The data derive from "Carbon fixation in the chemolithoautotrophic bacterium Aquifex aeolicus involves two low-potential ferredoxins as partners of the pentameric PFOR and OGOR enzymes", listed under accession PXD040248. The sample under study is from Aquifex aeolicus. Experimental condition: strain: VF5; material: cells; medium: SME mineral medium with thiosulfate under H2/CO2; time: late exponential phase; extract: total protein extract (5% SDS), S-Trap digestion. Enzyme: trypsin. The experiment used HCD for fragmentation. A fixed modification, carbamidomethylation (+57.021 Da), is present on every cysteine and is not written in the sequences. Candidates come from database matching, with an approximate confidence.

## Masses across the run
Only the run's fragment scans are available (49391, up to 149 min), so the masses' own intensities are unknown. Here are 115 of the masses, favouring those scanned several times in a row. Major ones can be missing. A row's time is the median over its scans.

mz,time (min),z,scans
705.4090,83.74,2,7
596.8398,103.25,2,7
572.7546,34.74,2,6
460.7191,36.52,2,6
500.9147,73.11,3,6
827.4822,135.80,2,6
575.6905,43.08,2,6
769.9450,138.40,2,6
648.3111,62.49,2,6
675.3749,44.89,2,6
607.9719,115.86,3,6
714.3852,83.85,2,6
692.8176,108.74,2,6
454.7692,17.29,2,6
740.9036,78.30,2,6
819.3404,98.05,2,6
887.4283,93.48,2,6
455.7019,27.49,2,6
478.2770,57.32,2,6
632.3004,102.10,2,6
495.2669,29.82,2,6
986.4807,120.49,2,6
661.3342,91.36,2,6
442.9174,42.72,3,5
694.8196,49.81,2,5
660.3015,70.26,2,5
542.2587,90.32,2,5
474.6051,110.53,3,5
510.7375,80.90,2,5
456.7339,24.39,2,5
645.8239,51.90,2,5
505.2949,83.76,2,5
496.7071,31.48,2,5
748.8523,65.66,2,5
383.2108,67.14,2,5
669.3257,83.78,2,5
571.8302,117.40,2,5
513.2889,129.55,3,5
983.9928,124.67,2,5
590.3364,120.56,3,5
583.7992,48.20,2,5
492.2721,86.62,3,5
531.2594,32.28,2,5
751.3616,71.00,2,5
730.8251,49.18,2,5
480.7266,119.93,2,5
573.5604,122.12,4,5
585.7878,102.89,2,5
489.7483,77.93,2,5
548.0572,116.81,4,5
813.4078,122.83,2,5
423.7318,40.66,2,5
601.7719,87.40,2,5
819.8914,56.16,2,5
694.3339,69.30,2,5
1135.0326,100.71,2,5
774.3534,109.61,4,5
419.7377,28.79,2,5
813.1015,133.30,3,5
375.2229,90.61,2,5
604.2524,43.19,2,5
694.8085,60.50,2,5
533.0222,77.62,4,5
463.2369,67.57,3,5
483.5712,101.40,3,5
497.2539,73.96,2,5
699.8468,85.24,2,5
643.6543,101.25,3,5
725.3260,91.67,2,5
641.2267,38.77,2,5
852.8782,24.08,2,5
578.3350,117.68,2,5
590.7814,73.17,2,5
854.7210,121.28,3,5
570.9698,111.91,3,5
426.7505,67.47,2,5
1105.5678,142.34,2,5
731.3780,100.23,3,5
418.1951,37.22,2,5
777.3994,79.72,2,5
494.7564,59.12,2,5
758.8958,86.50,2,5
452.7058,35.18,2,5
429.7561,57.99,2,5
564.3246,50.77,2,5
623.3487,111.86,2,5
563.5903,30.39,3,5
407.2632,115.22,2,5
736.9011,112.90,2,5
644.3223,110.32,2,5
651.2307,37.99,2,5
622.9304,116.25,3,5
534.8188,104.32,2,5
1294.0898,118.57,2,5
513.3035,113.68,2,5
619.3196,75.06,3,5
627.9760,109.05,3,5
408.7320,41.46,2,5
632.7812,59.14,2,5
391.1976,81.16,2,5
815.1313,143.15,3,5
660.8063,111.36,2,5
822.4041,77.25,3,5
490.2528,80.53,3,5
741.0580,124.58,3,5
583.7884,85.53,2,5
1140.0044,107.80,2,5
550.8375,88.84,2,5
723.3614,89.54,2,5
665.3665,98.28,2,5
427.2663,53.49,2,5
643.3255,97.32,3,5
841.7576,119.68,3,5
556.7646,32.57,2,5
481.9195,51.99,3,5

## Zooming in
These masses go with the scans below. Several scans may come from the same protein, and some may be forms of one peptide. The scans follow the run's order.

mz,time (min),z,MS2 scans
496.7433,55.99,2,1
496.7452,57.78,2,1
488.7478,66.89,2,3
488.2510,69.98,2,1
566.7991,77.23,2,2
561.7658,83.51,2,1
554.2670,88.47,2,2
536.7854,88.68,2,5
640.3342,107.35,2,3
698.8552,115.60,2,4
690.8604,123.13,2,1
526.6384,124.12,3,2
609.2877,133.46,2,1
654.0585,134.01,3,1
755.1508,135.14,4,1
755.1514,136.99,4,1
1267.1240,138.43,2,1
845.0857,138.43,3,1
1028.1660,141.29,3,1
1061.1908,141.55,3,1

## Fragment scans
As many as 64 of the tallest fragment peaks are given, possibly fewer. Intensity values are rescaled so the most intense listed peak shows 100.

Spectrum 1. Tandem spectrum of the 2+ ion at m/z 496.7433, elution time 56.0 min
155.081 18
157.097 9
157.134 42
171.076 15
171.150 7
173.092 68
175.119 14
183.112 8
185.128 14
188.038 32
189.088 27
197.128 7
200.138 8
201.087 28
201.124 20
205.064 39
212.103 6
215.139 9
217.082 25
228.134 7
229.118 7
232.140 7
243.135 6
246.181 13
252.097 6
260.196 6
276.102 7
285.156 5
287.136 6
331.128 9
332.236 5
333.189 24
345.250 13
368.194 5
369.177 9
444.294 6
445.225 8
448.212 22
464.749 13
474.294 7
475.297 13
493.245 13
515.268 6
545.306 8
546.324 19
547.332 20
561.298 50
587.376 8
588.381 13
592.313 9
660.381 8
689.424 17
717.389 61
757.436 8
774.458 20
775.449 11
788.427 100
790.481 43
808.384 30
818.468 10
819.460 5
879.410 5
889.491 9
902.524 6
Peptide candidates:
* GM[Oxidation]AGVLDSAR (firm)
Source protein: Malate dehydrogenase 1 (mdh1, O67655) (or a close relative)
Annotation: y1 (175.12); b2 (205.06); b3-64 (212.10); internal AGV (228.13); b3 (276.10); y3 (333.19); b5-64 (368.19); y4 (448.21); p-64(2+) (464.75); y5 (561.30); y7 (717.39); y8 (788.43)

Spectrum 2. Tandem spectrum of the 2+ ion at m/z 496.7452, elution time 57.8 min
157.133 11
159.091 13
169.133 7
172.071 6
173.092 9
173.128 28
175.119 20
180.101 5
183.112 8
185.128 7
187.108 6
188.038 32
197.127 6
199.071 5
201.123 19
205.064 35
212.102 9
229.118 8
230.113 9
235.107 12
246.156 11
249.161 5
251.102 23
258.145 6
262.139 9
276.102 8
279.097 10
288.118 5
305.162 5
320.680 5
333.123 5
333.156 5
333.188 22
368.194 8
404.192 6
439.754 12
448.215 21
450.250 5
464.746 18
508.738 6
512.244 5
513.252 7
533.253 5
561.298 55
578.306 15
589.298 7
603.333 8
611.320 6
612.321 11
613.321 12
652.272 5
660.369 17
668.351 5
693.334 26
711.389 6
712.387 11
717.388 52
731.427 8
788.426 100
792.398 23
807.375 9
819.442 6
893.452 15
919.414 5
Same precursor as scan 1, but 2 min later. Shared peaks include scan 1's b2, b3, y1, y3, y4, y5, y7 and y8.
Peptide candidates:
* GM[Oxidation]AGVLDSAR (firm)
Source protein: Malate dehydrogenase 1 (mdh1, O67655) (or a close relative)
Annotation: y1 (175.12); b2 (205.06); b3-64 (212.10); y2 (246.16); b3 (276.10); b4 (333.12); y3 (333.19); b5-64 (368.19); y4 (448.22); p-64(2+) (464.75); y5 (561.30); y6 (660.37); y7 (717.39); y8 (788.43)

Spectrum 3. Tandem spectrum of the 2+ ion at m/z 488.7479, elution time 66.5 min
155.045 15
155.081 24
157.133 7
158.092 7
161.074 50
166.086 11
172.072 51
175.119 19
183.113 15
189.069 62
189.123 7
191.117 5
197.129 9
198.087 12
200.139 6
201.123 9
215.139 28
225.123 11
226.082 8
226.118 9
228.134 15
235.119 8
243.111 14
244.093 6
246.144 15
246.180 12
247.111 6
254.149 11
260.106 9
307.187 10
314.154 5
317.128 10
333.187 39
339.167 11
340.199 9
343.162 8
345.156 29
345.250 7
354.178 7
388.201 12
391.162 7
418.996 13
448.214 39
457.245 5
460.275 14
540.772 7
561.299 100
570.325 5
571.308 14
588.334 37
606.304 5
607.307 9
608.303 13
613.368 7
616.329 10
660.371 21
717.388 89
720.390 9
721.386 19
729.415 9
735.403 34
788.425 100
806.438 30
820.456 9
Relative to scan 1, the neutral mass is about 15.99 Da lighter. The peaks in common include that scan's y1, y3, y4, y5, y7 and y8. Moved by the same mass: that scan's b2 to 189.07, b3 to 260.11.
Peptide candidates:
* GMAGVLDSAR (firm)
Source protein: Malate dehydrogenase 1 (mdh1, O67655) (or a close relative)
Annotation: y1-17 (158.09); a2 (161.07); y1 (175.12); b2 (189.07); internal AGV (228.13); b3 (260.11); b4 (317.13); y3 (333.19); y4 (448.21); y5 (561.30); y6 (660.37); y7 (717.39); y8 (788.43)

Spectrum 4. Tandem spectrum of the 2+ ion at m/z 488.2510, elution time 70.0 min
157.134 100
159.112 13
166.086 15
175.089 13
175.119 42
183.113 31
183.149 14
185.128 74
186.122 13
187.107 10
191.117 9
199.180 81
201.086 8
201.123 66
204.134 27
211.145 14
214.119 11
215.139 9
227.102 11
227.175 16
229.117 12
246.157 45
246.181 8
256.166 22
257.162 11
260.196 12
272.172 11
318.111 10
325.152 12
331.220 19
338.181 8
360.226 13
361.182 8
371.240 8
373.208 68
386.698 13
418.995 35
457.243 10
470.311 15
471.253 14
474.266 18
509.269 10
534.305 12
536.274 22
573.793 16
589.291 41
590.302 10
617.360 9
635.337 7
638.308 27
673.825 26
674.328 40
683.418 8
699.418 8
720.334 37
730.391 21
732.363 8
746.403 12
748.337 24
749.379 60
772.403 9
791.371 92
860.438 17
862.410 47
Peptide candidates:
* LAAMDIDAR (firm)
Source protein: Malate dehydrogenase 1 (mdh1, O67655)
Annotation: a2 (157.13); y1 (175.12); b2 (185.13); y2 (246.16); b3 (256.17); internal AMD (318.11); y3 (361.18); y4-17 (457.24); y4 (474.27); y5 (589.29); y6 (720.33); y7 (791.37); y8 (862.41)

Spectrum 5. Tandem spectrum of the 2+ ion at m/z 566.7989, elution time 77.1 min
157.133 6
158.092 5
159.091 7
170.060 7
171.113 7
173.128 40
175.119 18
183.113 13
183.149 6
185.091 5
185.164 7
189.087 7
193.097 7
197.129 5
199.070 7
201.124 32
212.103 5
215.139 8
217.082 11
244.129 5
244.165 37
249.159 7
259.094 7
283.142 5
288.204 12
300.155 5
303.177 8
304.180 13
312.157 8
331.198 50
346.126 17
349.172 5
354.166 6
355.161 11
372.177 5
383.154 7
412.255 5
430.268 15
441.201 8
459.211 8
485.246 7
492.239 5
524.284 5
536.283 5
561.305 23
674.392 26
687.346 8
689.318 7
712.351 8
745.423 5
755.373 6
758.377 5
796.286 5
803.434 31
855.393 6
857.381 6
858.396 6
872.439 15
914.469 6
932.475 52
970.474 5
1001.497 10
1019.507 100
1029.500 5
Peptide candidates:
* ISEELMVSPK (firm)
Source protein: Malate dehydrogenase 1 (mdh1, O67655)
Annotation: a2 (173.13); b2-18 (183.11); internal SP (185.09); internal SE-28 (189.09); internal SE-18 (199.07); b2 (201.12); internal SE (217.08); y2 (244.17); internal EE (259.09); b3-18 (312.16); y3 (331.20); internal SEE (346.13); internal EEL-18 (354.17); internal EEL (372.18); y4-18 (412.26); y4 (430.27); b4-18 (441.20); b4 (459.21); y5 (561.31); y6 (674.39); y7 (803.43); y8-18 (914.47); y8 (932.48); y9-18 (1001.50); y9 (1019.51)

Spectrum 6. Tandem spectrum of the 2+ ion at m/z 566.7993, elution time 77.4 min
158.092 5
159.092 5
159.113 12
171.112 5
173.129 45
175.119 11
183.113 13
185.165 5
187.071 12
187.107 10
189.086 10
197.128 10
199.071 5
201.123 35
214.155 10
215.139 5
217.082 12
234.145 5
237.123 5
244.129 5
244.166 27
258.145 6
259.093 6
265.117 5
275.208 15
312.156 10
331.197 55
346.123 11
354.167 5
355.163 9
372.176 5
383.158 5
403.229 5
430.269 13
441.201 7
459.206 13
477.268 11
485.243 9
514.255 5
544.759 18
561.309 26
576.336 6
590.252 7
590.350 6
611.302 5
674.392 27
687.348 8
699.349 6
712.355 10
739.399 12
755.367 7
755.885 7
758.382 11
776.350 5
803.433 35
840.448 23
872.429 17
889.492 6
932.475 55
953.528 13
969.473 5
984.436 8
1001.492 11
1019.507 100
Same precursor as scan 5 and at about the same time. Shared peaks include scan 5's y2, y3, y4, y5, y6, y7, y8 and y9.
Peptide candidates:
* ISEELMVSPK (firm)
Source protein: Malate dehydrogenase 1 (mdh1, O67655)
Annotation: internal VS-28 (159.11); a2 (173.13); b2-18 (183.11); internal VS (187.11); internal SE-28 (189.09); internal SE-18 (199.07); b2 (201.12); internal SE (217.08); y2 (244.17); internal EE (259.09); b3-18 (312.16); y3 (331.20); internal SEE (346.12); internal EEL-18 (354.17); internal EEL (372.18); y4 (430.27); b4-18 (441.20); b4 (459.21); y5 (561.31); y6 (674.39); y7 (803.43); y8 (932.48); y9-18 (1001.49); y9 (1019.51)

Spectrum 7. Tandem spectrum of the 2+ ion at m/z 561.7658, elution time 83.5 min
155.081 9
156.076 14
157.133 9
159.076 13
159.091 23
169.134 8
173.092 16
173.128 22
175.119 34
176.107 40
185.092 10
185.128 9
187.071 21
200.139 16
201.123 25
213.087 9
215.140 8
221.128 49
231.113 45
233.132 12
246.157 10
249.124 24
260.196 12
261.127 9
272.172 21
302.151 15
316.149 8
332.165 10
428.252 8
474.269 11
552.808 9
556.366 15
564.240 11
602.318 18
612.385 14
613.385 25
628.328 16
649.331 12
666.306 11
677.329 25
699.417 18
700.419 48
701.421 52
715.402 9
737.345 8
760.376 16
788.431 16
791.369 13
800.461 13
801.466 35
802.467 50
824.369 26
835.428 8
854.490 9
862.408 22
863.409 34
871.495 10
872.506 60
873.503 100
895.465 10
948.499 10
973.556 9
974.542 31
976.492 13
Peptide candidates:
* M[Oxidation]LAAMDIDAR (speculative)
Source protein: Malate dehydrogenase 1 (mdh1, O67655), if the peptide is right
Annotation: y1 (175.12); a2 (233.13); y2 (246.16); b2 (261.13); b3 (332.17); y4 (474.27); y7 (791.37); y8 (862.41)

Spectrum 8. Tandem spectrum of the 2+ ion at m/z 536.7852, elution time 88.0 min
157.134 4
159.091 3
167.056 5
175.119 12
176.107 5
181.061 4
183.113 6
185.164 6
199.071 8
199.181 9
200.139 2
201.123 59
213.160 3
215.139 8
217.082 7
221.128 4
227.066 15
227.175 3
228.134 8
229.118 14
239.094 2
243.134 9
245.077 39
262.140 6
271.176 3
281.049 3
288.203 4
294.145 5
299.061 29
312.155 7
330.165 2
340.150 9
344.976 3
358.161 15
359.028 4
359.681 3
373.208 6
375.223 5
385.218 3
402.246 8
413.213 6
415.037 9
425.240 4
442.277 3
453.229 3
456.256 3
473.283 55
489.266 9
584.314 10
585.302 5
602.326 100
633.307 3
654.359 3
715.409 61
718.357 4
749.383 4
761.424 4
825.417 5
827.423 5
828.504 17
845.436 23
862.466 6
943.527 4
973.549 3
Peptide candidates:
* EDLLEANIR (firm)
Source protein: Malate dehydrogenase 1 (mdh1, O67655)
Annotation: y1 (175.12); internal LL-28 (199.18); internal NI-28 (200.14); internal DL-28 (201.12); internal LE-28 (215.14); a2 (217.08); b2-18 (227.07); internal LL (227.18); internal NI (228.13); internal DL (229.12); internal LE (243.13); b2 (245.08); y2-17 (271.18); y2 (288.20); a3 (330.17); b3-18 (340.15); b3 (358.16); y3-17 (385.22); y3 (402.25); y4-17 (456.26); y4 (473.28); y5-18 (584.31); y5-17 (585.30); y5 (602.33); y6 (715.41); y8 (943.53)

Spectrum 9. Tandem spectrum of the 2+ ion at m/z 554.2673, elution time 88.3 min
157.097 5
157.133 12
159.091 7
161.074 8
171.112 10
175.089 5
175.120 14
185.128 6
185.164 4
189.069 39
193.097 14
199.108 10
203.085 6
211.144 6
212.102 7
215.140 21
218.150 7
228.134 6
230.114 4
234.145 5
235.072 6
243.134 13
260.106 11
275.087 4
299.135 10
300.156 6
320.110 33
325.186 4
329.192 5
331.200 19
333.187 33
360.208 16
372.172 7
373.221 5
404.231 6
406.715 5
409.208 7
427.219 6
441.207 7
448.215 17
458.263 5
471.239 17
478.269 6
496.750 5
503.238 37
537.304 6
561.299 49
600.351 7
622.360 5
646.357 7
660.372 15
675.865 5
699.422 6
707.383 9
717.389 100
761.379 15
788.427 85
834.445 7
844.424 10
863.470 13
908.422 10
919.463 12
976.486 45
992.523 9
Against scan 3, the neutral mass is about 131.04 Da heavier. Shared peaks include that scan's y1, y3, y4, y5, y6, y7 and y8. Shifted by that mass: scan 3's b2 to 320.11 (b3 here).
Peptide candidates:
* MGMAGVLDSAR (firm)
Source protein: Malate dehydrogenase 1 (mdh1, O67655)
Annotation: internal GV (157.10); a2 (161.07); internal MA-28 (175.09); y1 (175.12); b2 (189.07); internal MA (203.09); internal AGV (228.13); internal GMA (260.11); b3 (320.11); y3 (333.19); y4 (448.22); y5 (561.30); y6 (660.37); y7 (717.39); y8 (788.43); y9 (919.46); y10 (976.49)

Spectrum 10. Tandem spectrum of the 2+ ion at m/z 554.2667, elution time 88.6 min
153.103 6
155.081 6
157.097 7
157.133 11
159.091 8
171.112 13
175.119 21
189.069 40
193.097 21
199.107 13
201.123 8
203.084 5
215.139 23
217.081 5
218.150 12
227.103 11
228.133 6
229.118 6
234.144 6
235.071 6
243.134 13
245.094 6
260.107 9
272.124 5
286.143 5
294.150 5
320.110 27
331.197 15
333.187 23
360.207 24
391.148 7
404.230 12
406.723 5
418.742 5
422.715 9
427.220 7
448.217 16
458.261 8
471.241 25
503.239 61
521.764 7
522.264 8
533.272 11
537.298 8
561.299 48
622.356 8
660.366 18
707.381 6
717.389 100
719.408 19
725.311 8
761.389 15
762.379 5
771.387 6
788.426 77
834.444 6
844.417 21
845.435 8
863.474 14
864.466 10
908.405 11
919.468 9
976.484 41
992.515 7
Same precursor as scan 9 and at about the same time. The peaks in common include scan 9's y3, y4, y5, y6, y7, y8, y9 and y10.
Peptide candidates:
* MGMAGVLDSAR (firm)
Source protein: Malate dehydrogenase 1 (mdh1, O67655)
Annotation: internal GV (157.10); y1 (175.12); b2 (189.07); internal LD-28 (201.12); internal MA (203.08); internal AGV (228.13); internal LD (229.12); internal GMA (260.11); b3 (320.11); y3 (333.19); b4 (391.15); y4 (448.22); y5 (561.30); y6 (660.37); y7 (717.39); y8 (788.43); y9 (919.47); y10 (976.48)

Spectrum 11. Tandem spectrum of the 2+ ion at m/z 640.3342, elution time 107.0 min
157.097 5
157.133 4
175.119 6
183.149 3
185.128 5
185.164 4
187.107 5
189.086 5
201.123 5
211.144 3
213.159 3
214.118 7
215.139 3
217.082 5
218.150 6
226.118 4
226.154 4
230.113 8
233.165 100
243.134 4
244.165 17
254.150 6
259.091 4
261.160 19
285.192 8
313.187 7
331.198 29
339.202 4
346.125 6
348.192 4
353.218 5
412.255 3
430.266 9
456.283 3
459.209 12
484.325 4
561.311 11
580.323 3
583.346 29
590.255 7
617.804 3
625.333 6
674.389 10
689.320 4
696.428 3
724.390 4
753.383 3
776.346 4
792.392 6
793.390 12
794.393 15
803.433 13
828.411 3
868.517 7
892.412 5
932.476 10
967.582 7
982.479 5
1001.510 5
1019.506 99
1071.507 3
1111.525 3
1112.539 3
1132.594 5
Compared with scan 6, this peptide measures about 147.07 Da heavier. The peaks in common include scan 6's y2, y3, y4, y5, y6, y7, y8 and y9. Moved by the same mass: that scan's b2 to 348.19 (b3 here).
Peptide candidates:
* FISEELMVSPK (firm)
Source protein: Malate dehydrogenase 1 (mdh1, O67655)
Annotation: internal VS (187.11); internal SE-28 (189.09); internal IS (201.12); internal EL-28 (215.14); internal SE (217.08); y2-18 (226.15); a2 (233.17); internal EL (243.13); y2 (244.17); internal EE (259.09); b2 (261.16); y3-18 (313.19); y3 (331.20); internal SEE (346.13); b3 (348.19); y4-18 (412.26); y4 (430.27); internal ISEE (459.21); y5 (561.31); y6 (674.39); y7 (803.43); y8 (932.48); y9 (1019.51); y10 (1132.59)

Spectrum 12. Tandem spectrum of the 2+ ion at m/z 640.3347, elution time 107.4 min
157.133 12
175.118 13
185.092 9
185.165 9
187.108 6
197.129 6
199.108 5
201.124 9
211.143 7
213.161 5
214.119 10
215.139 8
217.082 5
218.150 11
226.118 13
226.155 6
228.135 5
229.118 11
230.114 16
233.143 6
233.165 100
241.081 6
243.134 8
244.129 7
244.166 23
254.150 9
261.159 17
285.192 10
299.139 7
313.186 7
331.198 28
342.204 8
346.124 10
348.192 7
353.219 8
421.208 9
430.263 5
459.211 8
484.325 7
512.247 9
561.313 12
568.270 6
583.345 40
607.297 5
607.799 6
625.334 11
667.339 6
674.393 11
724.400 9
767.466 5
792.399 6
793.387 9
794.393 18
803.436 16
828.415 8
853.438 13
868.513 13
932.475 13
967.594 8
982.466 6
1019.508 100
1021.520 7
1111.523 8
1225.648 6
The same precursor as scan 11 and at about the same time. Recurring here: scan 11's y2, y3, y4, y5, y6, y7, y8 and y9.
Peptide candidates:
* FISEELMVSPK (firm)
Source protein: Malate dehydrogenase 1 (mdh1, O67655)
Annotation: internal SP (185.09); internal VS (187.11); internal IS (201.12); internal EL-28 (215.14); internal SE (217.08); y2-18 (226.16); a2 (233.17); internal EL (243.13); y2 (244.17); b2 (261.16); y3-18 (313.19); y3 (331.20); internal SEE (346.12); b3 (348.19); y4 (430.26); internal ISEE (459.21); y5 (561.31); y6 (674.39); y7 (803.44); y8 (932.48); y9 (1019.51)

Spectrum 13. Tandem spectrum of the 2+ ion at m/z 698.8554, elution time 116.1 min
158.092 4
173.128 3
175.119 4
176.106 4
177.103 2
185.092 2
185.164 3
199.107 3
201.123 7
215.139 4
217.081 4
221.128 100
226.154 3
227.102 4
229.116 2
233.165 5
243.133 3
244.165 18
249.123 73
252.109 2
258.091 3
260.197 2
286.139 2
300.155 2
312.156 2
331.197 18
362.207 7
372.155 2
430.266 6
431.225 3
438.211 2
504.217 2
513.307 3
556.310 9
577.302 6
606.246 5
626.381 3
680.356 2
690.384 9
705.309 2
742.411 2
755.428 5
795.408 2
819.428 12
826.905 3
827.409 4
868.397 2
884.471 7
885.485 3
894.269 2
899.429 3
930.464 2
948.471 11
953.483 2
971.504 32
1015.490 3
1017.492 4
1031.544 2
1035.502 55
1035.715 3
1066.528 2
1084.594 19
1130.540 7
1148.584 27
Compared with scan 12, the neutral mass is about 117.04 Da heavier. Shared peaks include scan 12's y2, y3 and y4.
Peptide candidates:
* TFISEELM[Oxidation]VSPK (firm)
Source protein: Malate dehydrogenase 1 (mdh1, O67655)
Annotation: internal IS-28 (173.13); internal SP (185.09); internal IS (201.12); internal EL-28 (215.14); internal SE (217.08); a2 (221.13); y2-18 (226.15); internal EL (243.13); y2 (244.17); b2 (249.12); y3 (331.20); b3 (362.21); y4 (430.27); b4-18 (431.23); y5-64 (513.31); y5 (577.30); y6 (690.38); y7-64 (755.43); y7 (819.43); y8-64 (884.47); y8-18 (930.46); y8 (948.47); y9-64 (971.50); y9-18 (1017.49); y9 (1035.50); y10-64 (1084.59); y10 (1148.58)

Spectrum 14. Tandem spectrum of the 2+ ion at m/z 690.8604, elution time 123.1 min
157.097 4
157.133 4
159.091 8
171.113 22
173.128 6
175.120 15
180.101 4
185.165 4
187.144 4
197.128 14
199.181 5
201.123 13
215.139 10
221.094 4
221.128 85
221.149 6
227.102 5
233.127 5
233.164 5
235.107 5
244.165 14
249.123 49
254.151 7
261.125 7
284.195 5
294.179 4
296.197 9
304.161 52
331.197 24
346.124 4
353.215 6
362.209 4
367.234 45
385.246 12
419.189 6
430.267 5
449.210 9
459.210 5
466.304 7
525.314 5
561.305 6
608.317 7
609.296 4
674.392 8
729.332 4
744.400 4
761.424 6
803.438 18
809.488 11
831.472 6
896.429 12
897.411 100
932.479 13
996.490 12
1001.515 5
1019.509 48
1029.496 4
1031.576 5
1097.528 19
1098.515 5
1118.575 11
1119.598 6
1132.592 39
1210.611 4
Relative to scan 13, the neutral mass is about 15.99 Da lighter. The peaks in common include scan 13's b2, b3, y2, y3 and y4. Moved by the same mass: that scan's y5 to 561.31, y6 to 674.39, y7 to 803.44, y8 to 932.48, y9 to 1019.51.
Peptide candidates:
* TFISEELMVSPK (firm)
Source protein: Malate dehydrogenase 1 (mdh1, O67655)
Annotation: a2 (221.13); y2 (244.17); b2 (249.12); y3 (331.20); internal SEE (346.12); b3 (362.21); y4 (430.27); internal ISEE (459.21); y5 (561.31); y6 (674.39); y7 (803.44); y8 (932.48); y9 (1019.51); y10 (1132.59)

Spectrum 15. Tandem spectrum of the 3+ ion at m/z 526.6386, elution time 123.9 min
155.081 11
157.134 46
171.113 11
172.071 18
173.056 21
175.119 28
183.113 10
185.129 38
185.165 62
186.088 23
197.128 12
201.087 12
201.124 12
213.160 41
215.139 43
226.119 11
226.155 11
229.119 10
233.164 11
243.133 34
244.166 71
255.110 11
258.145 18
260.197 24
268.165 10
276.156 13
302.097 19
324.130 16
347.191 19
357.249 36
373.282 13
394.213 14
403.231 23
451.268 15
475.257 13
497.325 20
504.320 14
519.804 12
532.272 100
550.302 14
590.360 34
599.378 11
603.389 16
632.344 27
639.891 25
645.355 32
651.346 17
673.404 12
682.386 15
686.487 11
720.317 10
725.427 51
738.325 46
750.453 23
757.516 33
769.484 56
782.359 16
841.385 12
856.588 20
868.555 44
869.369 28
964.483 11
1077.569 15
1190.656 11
Peptide candidates:
* GAGNVGEHVASLILLK (firm)
Source protein: Malate dehydrogenase 1 (mdh1, O67655)
Annotation: b3 (186.09); y2 (260.20); y3 (373.28); y9(2+) (497.33); y11(2+) (590.36); y12(2+) (639.89); b14-17(2+) (651.35); y6 (686.49); y14(2+) (725.43); y7 (757.52); y8 (856.59)

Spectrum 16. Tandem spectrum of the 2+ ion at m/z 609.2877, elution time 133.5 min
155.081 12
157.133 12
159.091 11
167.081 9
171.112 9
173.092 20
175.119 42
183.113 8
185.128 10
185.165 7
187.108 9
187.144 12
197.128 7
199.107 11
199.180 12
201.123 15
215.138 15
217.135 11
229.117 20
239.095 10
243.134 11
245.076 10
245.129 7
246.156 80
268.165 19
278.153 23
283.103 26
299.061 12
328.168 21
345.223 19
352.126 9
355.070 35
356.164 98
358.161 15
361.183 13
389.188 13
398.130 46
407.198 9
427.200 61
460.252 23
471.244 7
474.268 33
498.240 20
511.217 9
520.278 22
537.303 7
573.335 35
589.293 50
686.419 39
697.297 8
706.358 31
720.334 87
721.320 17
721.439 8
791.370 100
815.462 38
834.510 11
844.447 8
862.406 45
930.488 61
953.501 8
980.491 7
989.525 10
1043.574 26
Against scan 4, the neutral mass is about 242.07 Da heavier. Recurring here: that scan's y1, y2, y3, y4, y5, y6, y7 and y8. Shifted by that mass: scan 4's b2 to 427.20 (b4 here), b3 to 498.24 (b5 here).
Peptide candidates:
* [Gln->pyro-Glu]-QMLAAMDIDAR (firm)
Source protein: Malate dehydrogenase 1 (mdh1, O67655)
Annotation: internal LA-28 (157.13); y1 (175.12); internal LA (185.13); internal DI-28 (201.12); internal DI (229.12); y2 (246.16); a3 (328.17); b3 (356.16); y3 (361.18); b4 (427.20); y4 (474.27); b5 (498.24); y5 (589.29); y6 (720.33); y7 (791.37); y8 (862.41)
Likely also present: ATLDELIDAVR (2+, m/z 608.33): b2 (173.09); y3 (345.22); y4 (460.25); y5 (573.34); y6 (686.42); y7 (815.46); y8 (930.49); y9 (1043.57)

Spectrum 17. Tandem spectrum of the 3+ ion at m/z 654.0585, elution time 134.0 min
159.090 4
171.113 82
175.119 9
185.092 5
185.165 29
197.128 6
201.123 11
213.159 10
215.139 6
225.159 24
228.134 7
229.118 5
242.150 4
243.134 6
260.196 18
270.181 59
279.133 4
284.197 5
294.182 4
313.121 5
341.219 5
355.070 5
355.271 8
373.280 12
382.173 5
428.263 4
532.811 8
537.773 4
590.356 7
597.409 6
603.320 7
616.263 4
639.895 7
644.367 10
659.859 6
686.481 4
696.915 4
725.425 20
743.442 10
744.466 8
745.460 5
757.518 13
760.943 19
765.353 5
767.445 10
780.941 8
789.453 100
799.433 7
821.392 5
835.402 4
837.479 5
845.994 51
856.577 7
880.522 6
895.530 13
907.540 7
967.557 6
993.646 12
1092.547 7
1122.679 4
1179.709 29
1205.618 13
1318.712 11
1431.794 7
Compared with scan 15, the neutral mass is about 382.26 Da heavier. The peaks in common include that scan's y2, y3, y6, y7, y11(2+), y12(2+) and y14(2+).
Peptide candidates:
* VAVIGAGNVGEHVASLILLK (firm)
Source protein: Malate dehydrogenase 1 (mdh1, O67655)
Annotation: b2 (171.11); internal VI-28 (185.17); internal SL (201.12); internal VI (213.16); internal IGA (242.15); y2 (260.20); b3 (270.18); internal AVI (284.20); internal AVIG (341.22); y3-18 (355.27); y3 (373.28); y11(2+) (590.36); y12(2+) (639.90); y6 (686.48); y13(2+) (696.92); y14(2+) (725.43); y7 (757.52); y15(2+) (760.94); y16-17(2+) (780.94); y16(2+) (789.45); y17-17(2+) (837.48); y17(2+) (845.99); y18(2+) (895.53); y9 (993.65); y10 (1122.68); y11 (1179.71)

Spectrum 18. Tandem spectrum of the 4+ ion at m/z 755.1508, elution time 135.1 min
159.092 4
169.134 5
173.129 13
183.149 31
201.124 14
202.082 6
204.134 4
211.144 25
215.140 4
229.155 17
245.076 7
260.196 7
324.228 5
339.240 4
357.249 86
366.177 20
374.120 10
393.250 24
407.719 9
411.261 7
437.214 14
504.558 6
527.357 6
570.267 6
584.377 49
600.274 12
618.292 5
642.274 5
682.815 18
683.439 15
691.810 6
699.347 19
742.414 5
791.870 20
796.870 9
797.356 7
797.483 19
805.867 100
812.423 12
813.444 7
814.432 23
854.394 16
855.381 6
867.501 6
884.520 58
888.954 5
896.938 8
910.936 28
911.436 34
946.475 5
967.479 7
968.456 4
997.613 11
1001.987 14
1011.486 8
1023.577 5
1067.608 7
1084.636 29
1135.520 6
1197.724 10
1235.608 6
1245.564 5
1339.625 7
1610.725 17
Peptide candidates:
* DIHAYVIGGHGDEM[Oxidation]VPLISISNVGGIPLK (firm)
Source protein: Malate dehydrogenase 1 (mdh1, O67655)
Annotation: internal PL-28 (183.15); a2 (201.12); internal SN (202.08); internal PL (211.14); internal DE (245.08); y2 (260.20); internal PLI (324.23); y3-18 (339.24); y3 (357.25); b3 (366.18); internal PLIS (411.26); b4 (437.21); b14(3+) (504.56); y5 (527.36); y6 (584.38); b5 (600.27); b12(2+) (618.29); b13(2+) (682.82); y7 (683.44); b6 (699.35); b15-18(2+) (796.87); y8 (797.48); b15(2+) (805.87); b7 (812.42); b16(2+) (854.39); y9-17 (867.50); y9 (884.52); b17(2+) (910.94); b17(2+) 13C (911.44); b18(2+) (967.48); y10 (997.61); b19-18(2+) (1001.99); y11-17 (1067.61); y11 (1084.64); y12 (1197.72); b15 (1610.73)

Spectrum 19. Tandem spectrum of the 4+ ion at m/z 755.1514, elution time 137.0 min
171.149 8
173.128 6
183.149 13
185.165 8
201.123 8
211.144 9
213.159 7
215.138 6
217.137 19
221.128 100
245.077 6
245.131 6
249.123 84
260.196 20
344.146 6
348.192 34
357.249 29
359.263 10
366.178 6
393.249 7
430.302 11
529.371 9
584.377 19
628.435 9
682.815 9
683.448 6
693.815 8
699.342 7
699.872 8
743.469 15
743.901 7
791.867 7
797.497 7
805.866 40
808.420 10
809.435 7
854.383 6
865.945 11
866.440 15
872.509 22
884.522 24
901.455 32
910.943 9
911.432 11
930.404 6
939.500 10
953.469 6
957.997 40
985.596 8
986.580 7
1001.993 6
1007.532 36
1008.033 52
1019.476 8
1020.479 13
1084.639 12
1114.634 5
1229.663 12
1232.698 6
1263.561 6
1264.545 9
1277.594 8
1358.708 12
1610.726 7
Same precursor as scan 18, but 2 min later. The peaks in common include scan 18's b17(2+), y2, y3, y6, y7, y8, y9 and y11.
Peptide candidates:
* DIHAYVIGGHGDEM[Oxidation]VPLISISNVGGIPLK (good)
Source protein: Malate dehydrogenase 1 (mdh1, O67655)
Annotation: a2 (201.12); y2 (260.20); y3 (357.25); b3 (366.18); y6 (584.38); b13(2+) (682.82); y7 (683.45); b6 (699.34); y8 (797.50); b15(2+) (805.87); b16(2+) (854.38); y9 (884.52); b17(2+) (910.94); b19-18(2+) (1001.99); y11 (1084.64); b15 (1610.73)
Likely also present: TFVLADEKEDELEDVVAVLK (3+, m/z 754.73): b2 (249.12); b3 (348.19); y3 (359.26); y4 (430.30); y5 (529.37); y7 (743.47); y8 (872.51); y9 (985.60); y10 (1114.63); y11 (1229.66); b11 (1277.59); y12 (1358.71)

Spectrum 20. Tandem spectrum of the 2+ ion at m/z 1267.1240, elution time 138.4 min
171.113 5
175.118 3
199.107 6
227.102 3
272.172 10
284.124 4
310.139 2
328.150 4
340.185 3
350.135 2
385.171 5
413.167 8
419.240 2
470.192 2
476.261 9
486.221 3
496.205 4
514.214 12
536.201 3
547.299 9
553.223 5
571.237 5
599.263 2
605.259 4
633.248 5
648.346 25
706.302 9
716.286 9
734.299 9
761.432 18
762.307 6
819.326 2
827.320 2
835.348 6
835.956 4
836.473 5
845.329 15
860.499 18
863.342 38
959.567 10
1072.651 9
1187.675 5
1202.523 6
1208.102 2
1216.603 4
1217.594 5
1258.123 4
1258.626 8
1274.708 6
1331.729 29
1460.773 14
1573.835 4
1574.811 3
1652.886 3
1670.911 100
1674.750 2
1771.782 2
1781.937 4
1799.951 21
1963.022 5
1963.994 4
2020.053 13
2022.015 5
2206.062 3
Peptide candidates:
* TPEGEGYEPLEGSDIVVITAGFPR (firm)
Source protein: Malate dehydrogenase 1 (mdh1, O67655)
Annotation: a2 (171.11); y1 (175.12); b2 (199.11); internal PE (227.10); y2 (272.17); internal PEG (284.12); b3-18 (310.14); b3 (328.15); internal EPL (340.19); internal EGY (350.14); b4 (385.17); internal PEGE (413.17); y3 (419.24); internal PEGEG (470.19); y4 (476.26); a5 (486.22); b5-18 (496.21); b5 (514.21); y5 (547.30); b6-18 (553.22); b6 (571.24); internal PLEGSD (599.26); internal PEGEGY (633.25); y6 (648.35); a7 (706.30); b7-18 (716.29); b7 (734.30); y7 (761.43); a8 (835.35); y16(2+) (835.96); b8-18 (845.33); y8 (860.50); b8 (863.34); y9 (959.57); y10 (1072.65); y11 (1187.68); b11 (1202.52); y23(2+) (1216.60); p-18(2+) (1258.12); p-18(2+) 13C (1258.63); y12 (1274.71); y13 (1331.73); y14 (1460.77); y16-18 (1652.89); y16 (1670.91); y17-18 (1781.94); y17 (1799.95); y18 (1963.02); y19 (2020.05)

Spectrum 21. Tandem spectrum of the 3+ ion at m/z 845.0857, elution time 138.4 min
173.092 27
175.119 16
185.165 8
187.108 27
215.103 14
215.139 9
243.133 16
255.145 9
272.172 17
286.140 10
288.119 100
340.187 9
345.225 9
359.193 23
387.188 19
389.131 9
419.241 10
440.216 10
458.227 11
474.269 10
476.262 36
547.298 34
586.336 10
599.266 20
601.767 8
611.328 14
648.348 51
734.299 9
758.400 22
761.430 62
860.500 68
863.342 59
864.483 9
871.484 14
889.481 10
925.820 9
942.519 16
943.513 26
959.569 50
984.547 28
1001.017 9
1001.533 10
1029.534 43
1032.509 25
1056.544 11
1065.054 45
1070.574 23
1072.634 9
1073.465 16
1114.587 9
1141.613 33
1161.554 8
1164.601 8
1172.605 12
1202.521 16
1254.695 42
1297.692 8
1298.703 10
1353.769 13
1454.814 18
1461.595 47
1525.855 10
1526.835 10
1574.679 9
Same neutral mass as scan 20, at another charge and at about the same time. The peaks in common include that scan's y2, y3, y4, y5, y6, y7, y8 and y9.
Peptide candidates:
* TPEGEGYEPLEGSDIVVITAGFPR (firm)
Source protein: Malate dehydrogenase 1 (mdh1, O67655)
Annotation: y1 (175.12); y2-17 (255.15); y2 (272.17); internal EPL (340.19); internal LEGS (387.19); internal EGSD (389.13); y3 (419.24); y4 (476.26); y5 (547.30); internal PLEGSD (599.27); y6 (648.35); b7 (734.30); y7 (761.43); y8 (860.50); b8 (863.34); y9 (959.57); b11 (1202.52); b14 (1461.60); b15 (1574.68)

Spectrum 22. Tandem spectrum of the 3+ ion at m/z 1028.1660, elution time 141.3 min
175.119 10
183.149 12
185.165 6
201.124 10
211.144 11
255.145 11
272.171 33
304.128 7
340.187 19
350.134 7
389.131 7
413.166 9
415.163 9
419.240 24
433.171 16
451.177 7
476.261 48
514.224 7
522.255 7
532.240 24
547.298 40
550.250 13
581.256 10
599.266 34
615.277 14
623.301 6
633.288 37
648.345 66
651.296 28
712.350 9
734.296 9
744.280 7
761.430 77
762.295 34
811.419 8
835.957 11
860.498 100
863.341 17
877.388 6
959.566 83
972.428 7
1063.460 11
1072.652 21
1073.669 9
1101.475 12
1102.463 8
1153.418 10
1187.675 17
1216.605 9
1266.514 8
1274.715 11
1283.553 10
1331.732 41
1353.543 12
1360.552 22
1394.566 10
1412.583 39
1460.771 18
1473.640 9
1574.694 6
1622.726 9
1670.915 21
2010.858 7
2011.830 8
Relative to scan 21, this peptide measures about 549.24 Da heavier. Recurring here: scan 21's y2, y3, y4, y5, y6, y7, y8 and y9. Moved by the same mass: that scan's b7 to 1283.55 (b12 here), b8 to 1412.58 (b13 here), b14 to 2010.86 (b19 here).
Peptide candidates:
* EGYTVTPEGEGYEPLEGSDIVVITAGFPR (firm)
Source protein: Malate dehydrogenase 1 (mdh1, O67655)
Annotation: y1 (175.12); internal PL-28 (183.15); internal TV (201.12); internal PL (211.14); y2-17 (255.15); y2 (272.17); internal EPL (340.19); b3 (350.13); internal EGSD (389.13); internal PEGE (413.17); y3 (419.24); b4-18 (433.17); y4 (476.26); a5 (522.26); b5-18 (532.24); y5 (547.30); b5 (550.25); internal PLEGSD (599.27); a6 (623.30); b6-18 (633.29); y6 (648.35); b6 (651.30); y7 (761.43); y16(2+) (835.96); y8 (860.50); b8 (877.39); y9 (959.57); b10 (1063.46); y10 (1072.65); b11-18 (1102.46); y11 (1187.68); y23(2+) (1216.61); y12 (1274.72); b12 (1283.55); y13 (1331.73); b13-18 (1394.57); b13 (1412.58); y14 (1460.77); b15 (1622.73); y16 (1670.92); b19 (2010.86)

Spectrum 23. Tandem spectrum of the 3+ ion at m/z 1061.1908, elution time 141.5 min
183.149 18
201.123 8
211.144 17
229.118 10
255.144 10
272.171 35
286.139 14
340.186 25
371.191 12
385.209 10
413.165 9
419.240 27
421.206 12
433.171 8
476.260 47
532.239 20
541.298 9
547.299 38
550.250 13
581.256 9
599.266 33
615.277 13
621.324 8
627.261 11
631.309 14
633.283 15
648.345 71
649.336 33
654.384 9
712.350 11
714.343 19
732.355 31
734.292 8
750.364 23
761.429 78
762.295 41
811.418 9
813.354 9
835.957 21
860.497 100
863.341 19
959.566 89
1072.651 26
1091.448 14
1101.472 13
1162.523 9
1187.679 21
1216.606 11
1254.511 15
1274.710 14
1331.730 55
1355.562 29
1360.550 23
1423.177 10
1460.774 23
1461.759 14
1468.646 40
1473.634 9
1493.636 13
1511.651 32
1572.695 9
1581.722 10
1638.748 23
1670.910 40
Compared with scan 22, the neutral mass is about 99.07 Da heavier. Shared peaks include that scan's y10, y11, y12, y13, y14, y16, y16(2+) and y23(2+). Shifted by that mass: scan 22's b6 to 750.36 (b7 here), b10 to 1162.52 (b11 here), b13 to 1511.65 (b14 here).
Peptide candidates:
* VEGYTVTPEGEGYEPLEGSDIVVITAGFPR (firm)
Source protein: Malate dehydrogenase 1 (mdh1, O67655)
Annotation: internal PL-28 (183.15); a2 (201.12); internal PL (211.14); b2 (229.12); y2-17 (255.14); y2 (272.17); b3 (286.14); internal EPL (340.19); internal PEGE (413.17); y3 (419.24); internal GYTV (421.21); y4 (476.26); b5-18 (532.24); y5 (547.30); b5 (550.25); internal PLEGSD (599.27); b6-18 (631.31); y6 (648.35); b7-18 (732.36); b7 (750.36); y7 (761.43); y16(2+) (835.96); y8 (860.50); y9 (959.57); y10 (1072.65); b11 (1162.52); y11 (1187.68); y23(2+) (1216.61); y12 (1274.71); y13 (1331.73); y14 (1460.77); b14-18 (1493.64); b14 (1511.65); y16 (1670.91)
Likely also present: VGVDLGILTYYDSVSDYDK (2+, m/z 1061.51): b4 (371.19); b6 (541.30); y5 (627.26); b7 (654.38); y9 (1091.45); y10 (1254.51); y11 (1355.56); y12 (1468.65); y13 (1581.72); y14 (1638.75)

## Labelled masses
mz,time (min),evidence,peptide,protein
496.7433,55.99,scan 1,GM[Oxidation]AGVLDSAR,mdh1 (or a close relative)
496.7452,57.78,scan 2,GM[Oxidation]AGVLDSAR,mdh1 (or a close relative)
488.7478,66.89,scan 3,GMAGVLDSAR,mdh1 (or a close relative)
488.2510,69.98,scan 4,LAAMDIDAR,mdh1
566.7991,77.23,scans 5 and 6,ISEELMVSPK,mdh1
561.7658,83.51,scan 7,M[Oxidation]LAAMDIDAR (only a guess),"mdh1, if the peptide is right"
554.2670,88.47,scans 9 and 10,MGMAGVLDSAR,mdh1
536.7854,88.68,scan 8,EDLLEANIR,mdh1
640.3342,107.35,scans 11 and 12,FISEELMVSPK,mdh1
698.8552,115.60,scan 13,TFISEELM[Oxidation]VSPK,mdh1
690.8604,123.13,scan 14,TFISEELMVSPK,mdh1
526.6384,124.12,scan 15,GAGNVGEHVASLILLK,mdh1
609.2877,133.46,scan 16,[Gln->pyro-Glu]-QMLAAMDIDAR,mdh1
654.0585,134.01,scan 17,VAVIGAGNVGEHVASLILLK,mdh1
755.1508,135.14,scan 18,DIHAYVIGGHGDEM[Oxidation]VPLISISNVGGIPLK,mdh1
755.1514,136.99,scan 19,DIHAYVIGGHGDEM[Oxidation]VPLISISNVGGIPLK,mdh1
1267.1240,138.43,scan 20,TPEGEGYEPLEGSDIVVITAGFPR,mdh1
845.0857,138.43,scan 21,TPEGEGYEPLEGSDIVVITAGFPR,mdh1
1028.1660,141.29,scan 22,EGYTVTPEGEGYEPLEGSDIVVITAGFPR,mdh1
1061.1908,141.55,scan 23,VEGYTVTPEGEGYEPLEGSDIVVITAGFPR,mdh1

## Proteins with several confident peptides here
- Scans 1, 2, 3, 4, 5, 6, 8, 9, 10, 11, 12, 13, 14, 15, 16, 17, 18, 19, 20, 21, 22 and 23: 14 peptides of Malate dehydrogenase 1 (mdh1, O67655). These scans cover residues 7-26, 57-97, 104-112, 156-166 and 169-209 of its 335 residues. 1 of the peptides could also come from a close relative. Scan 7 may belong here too.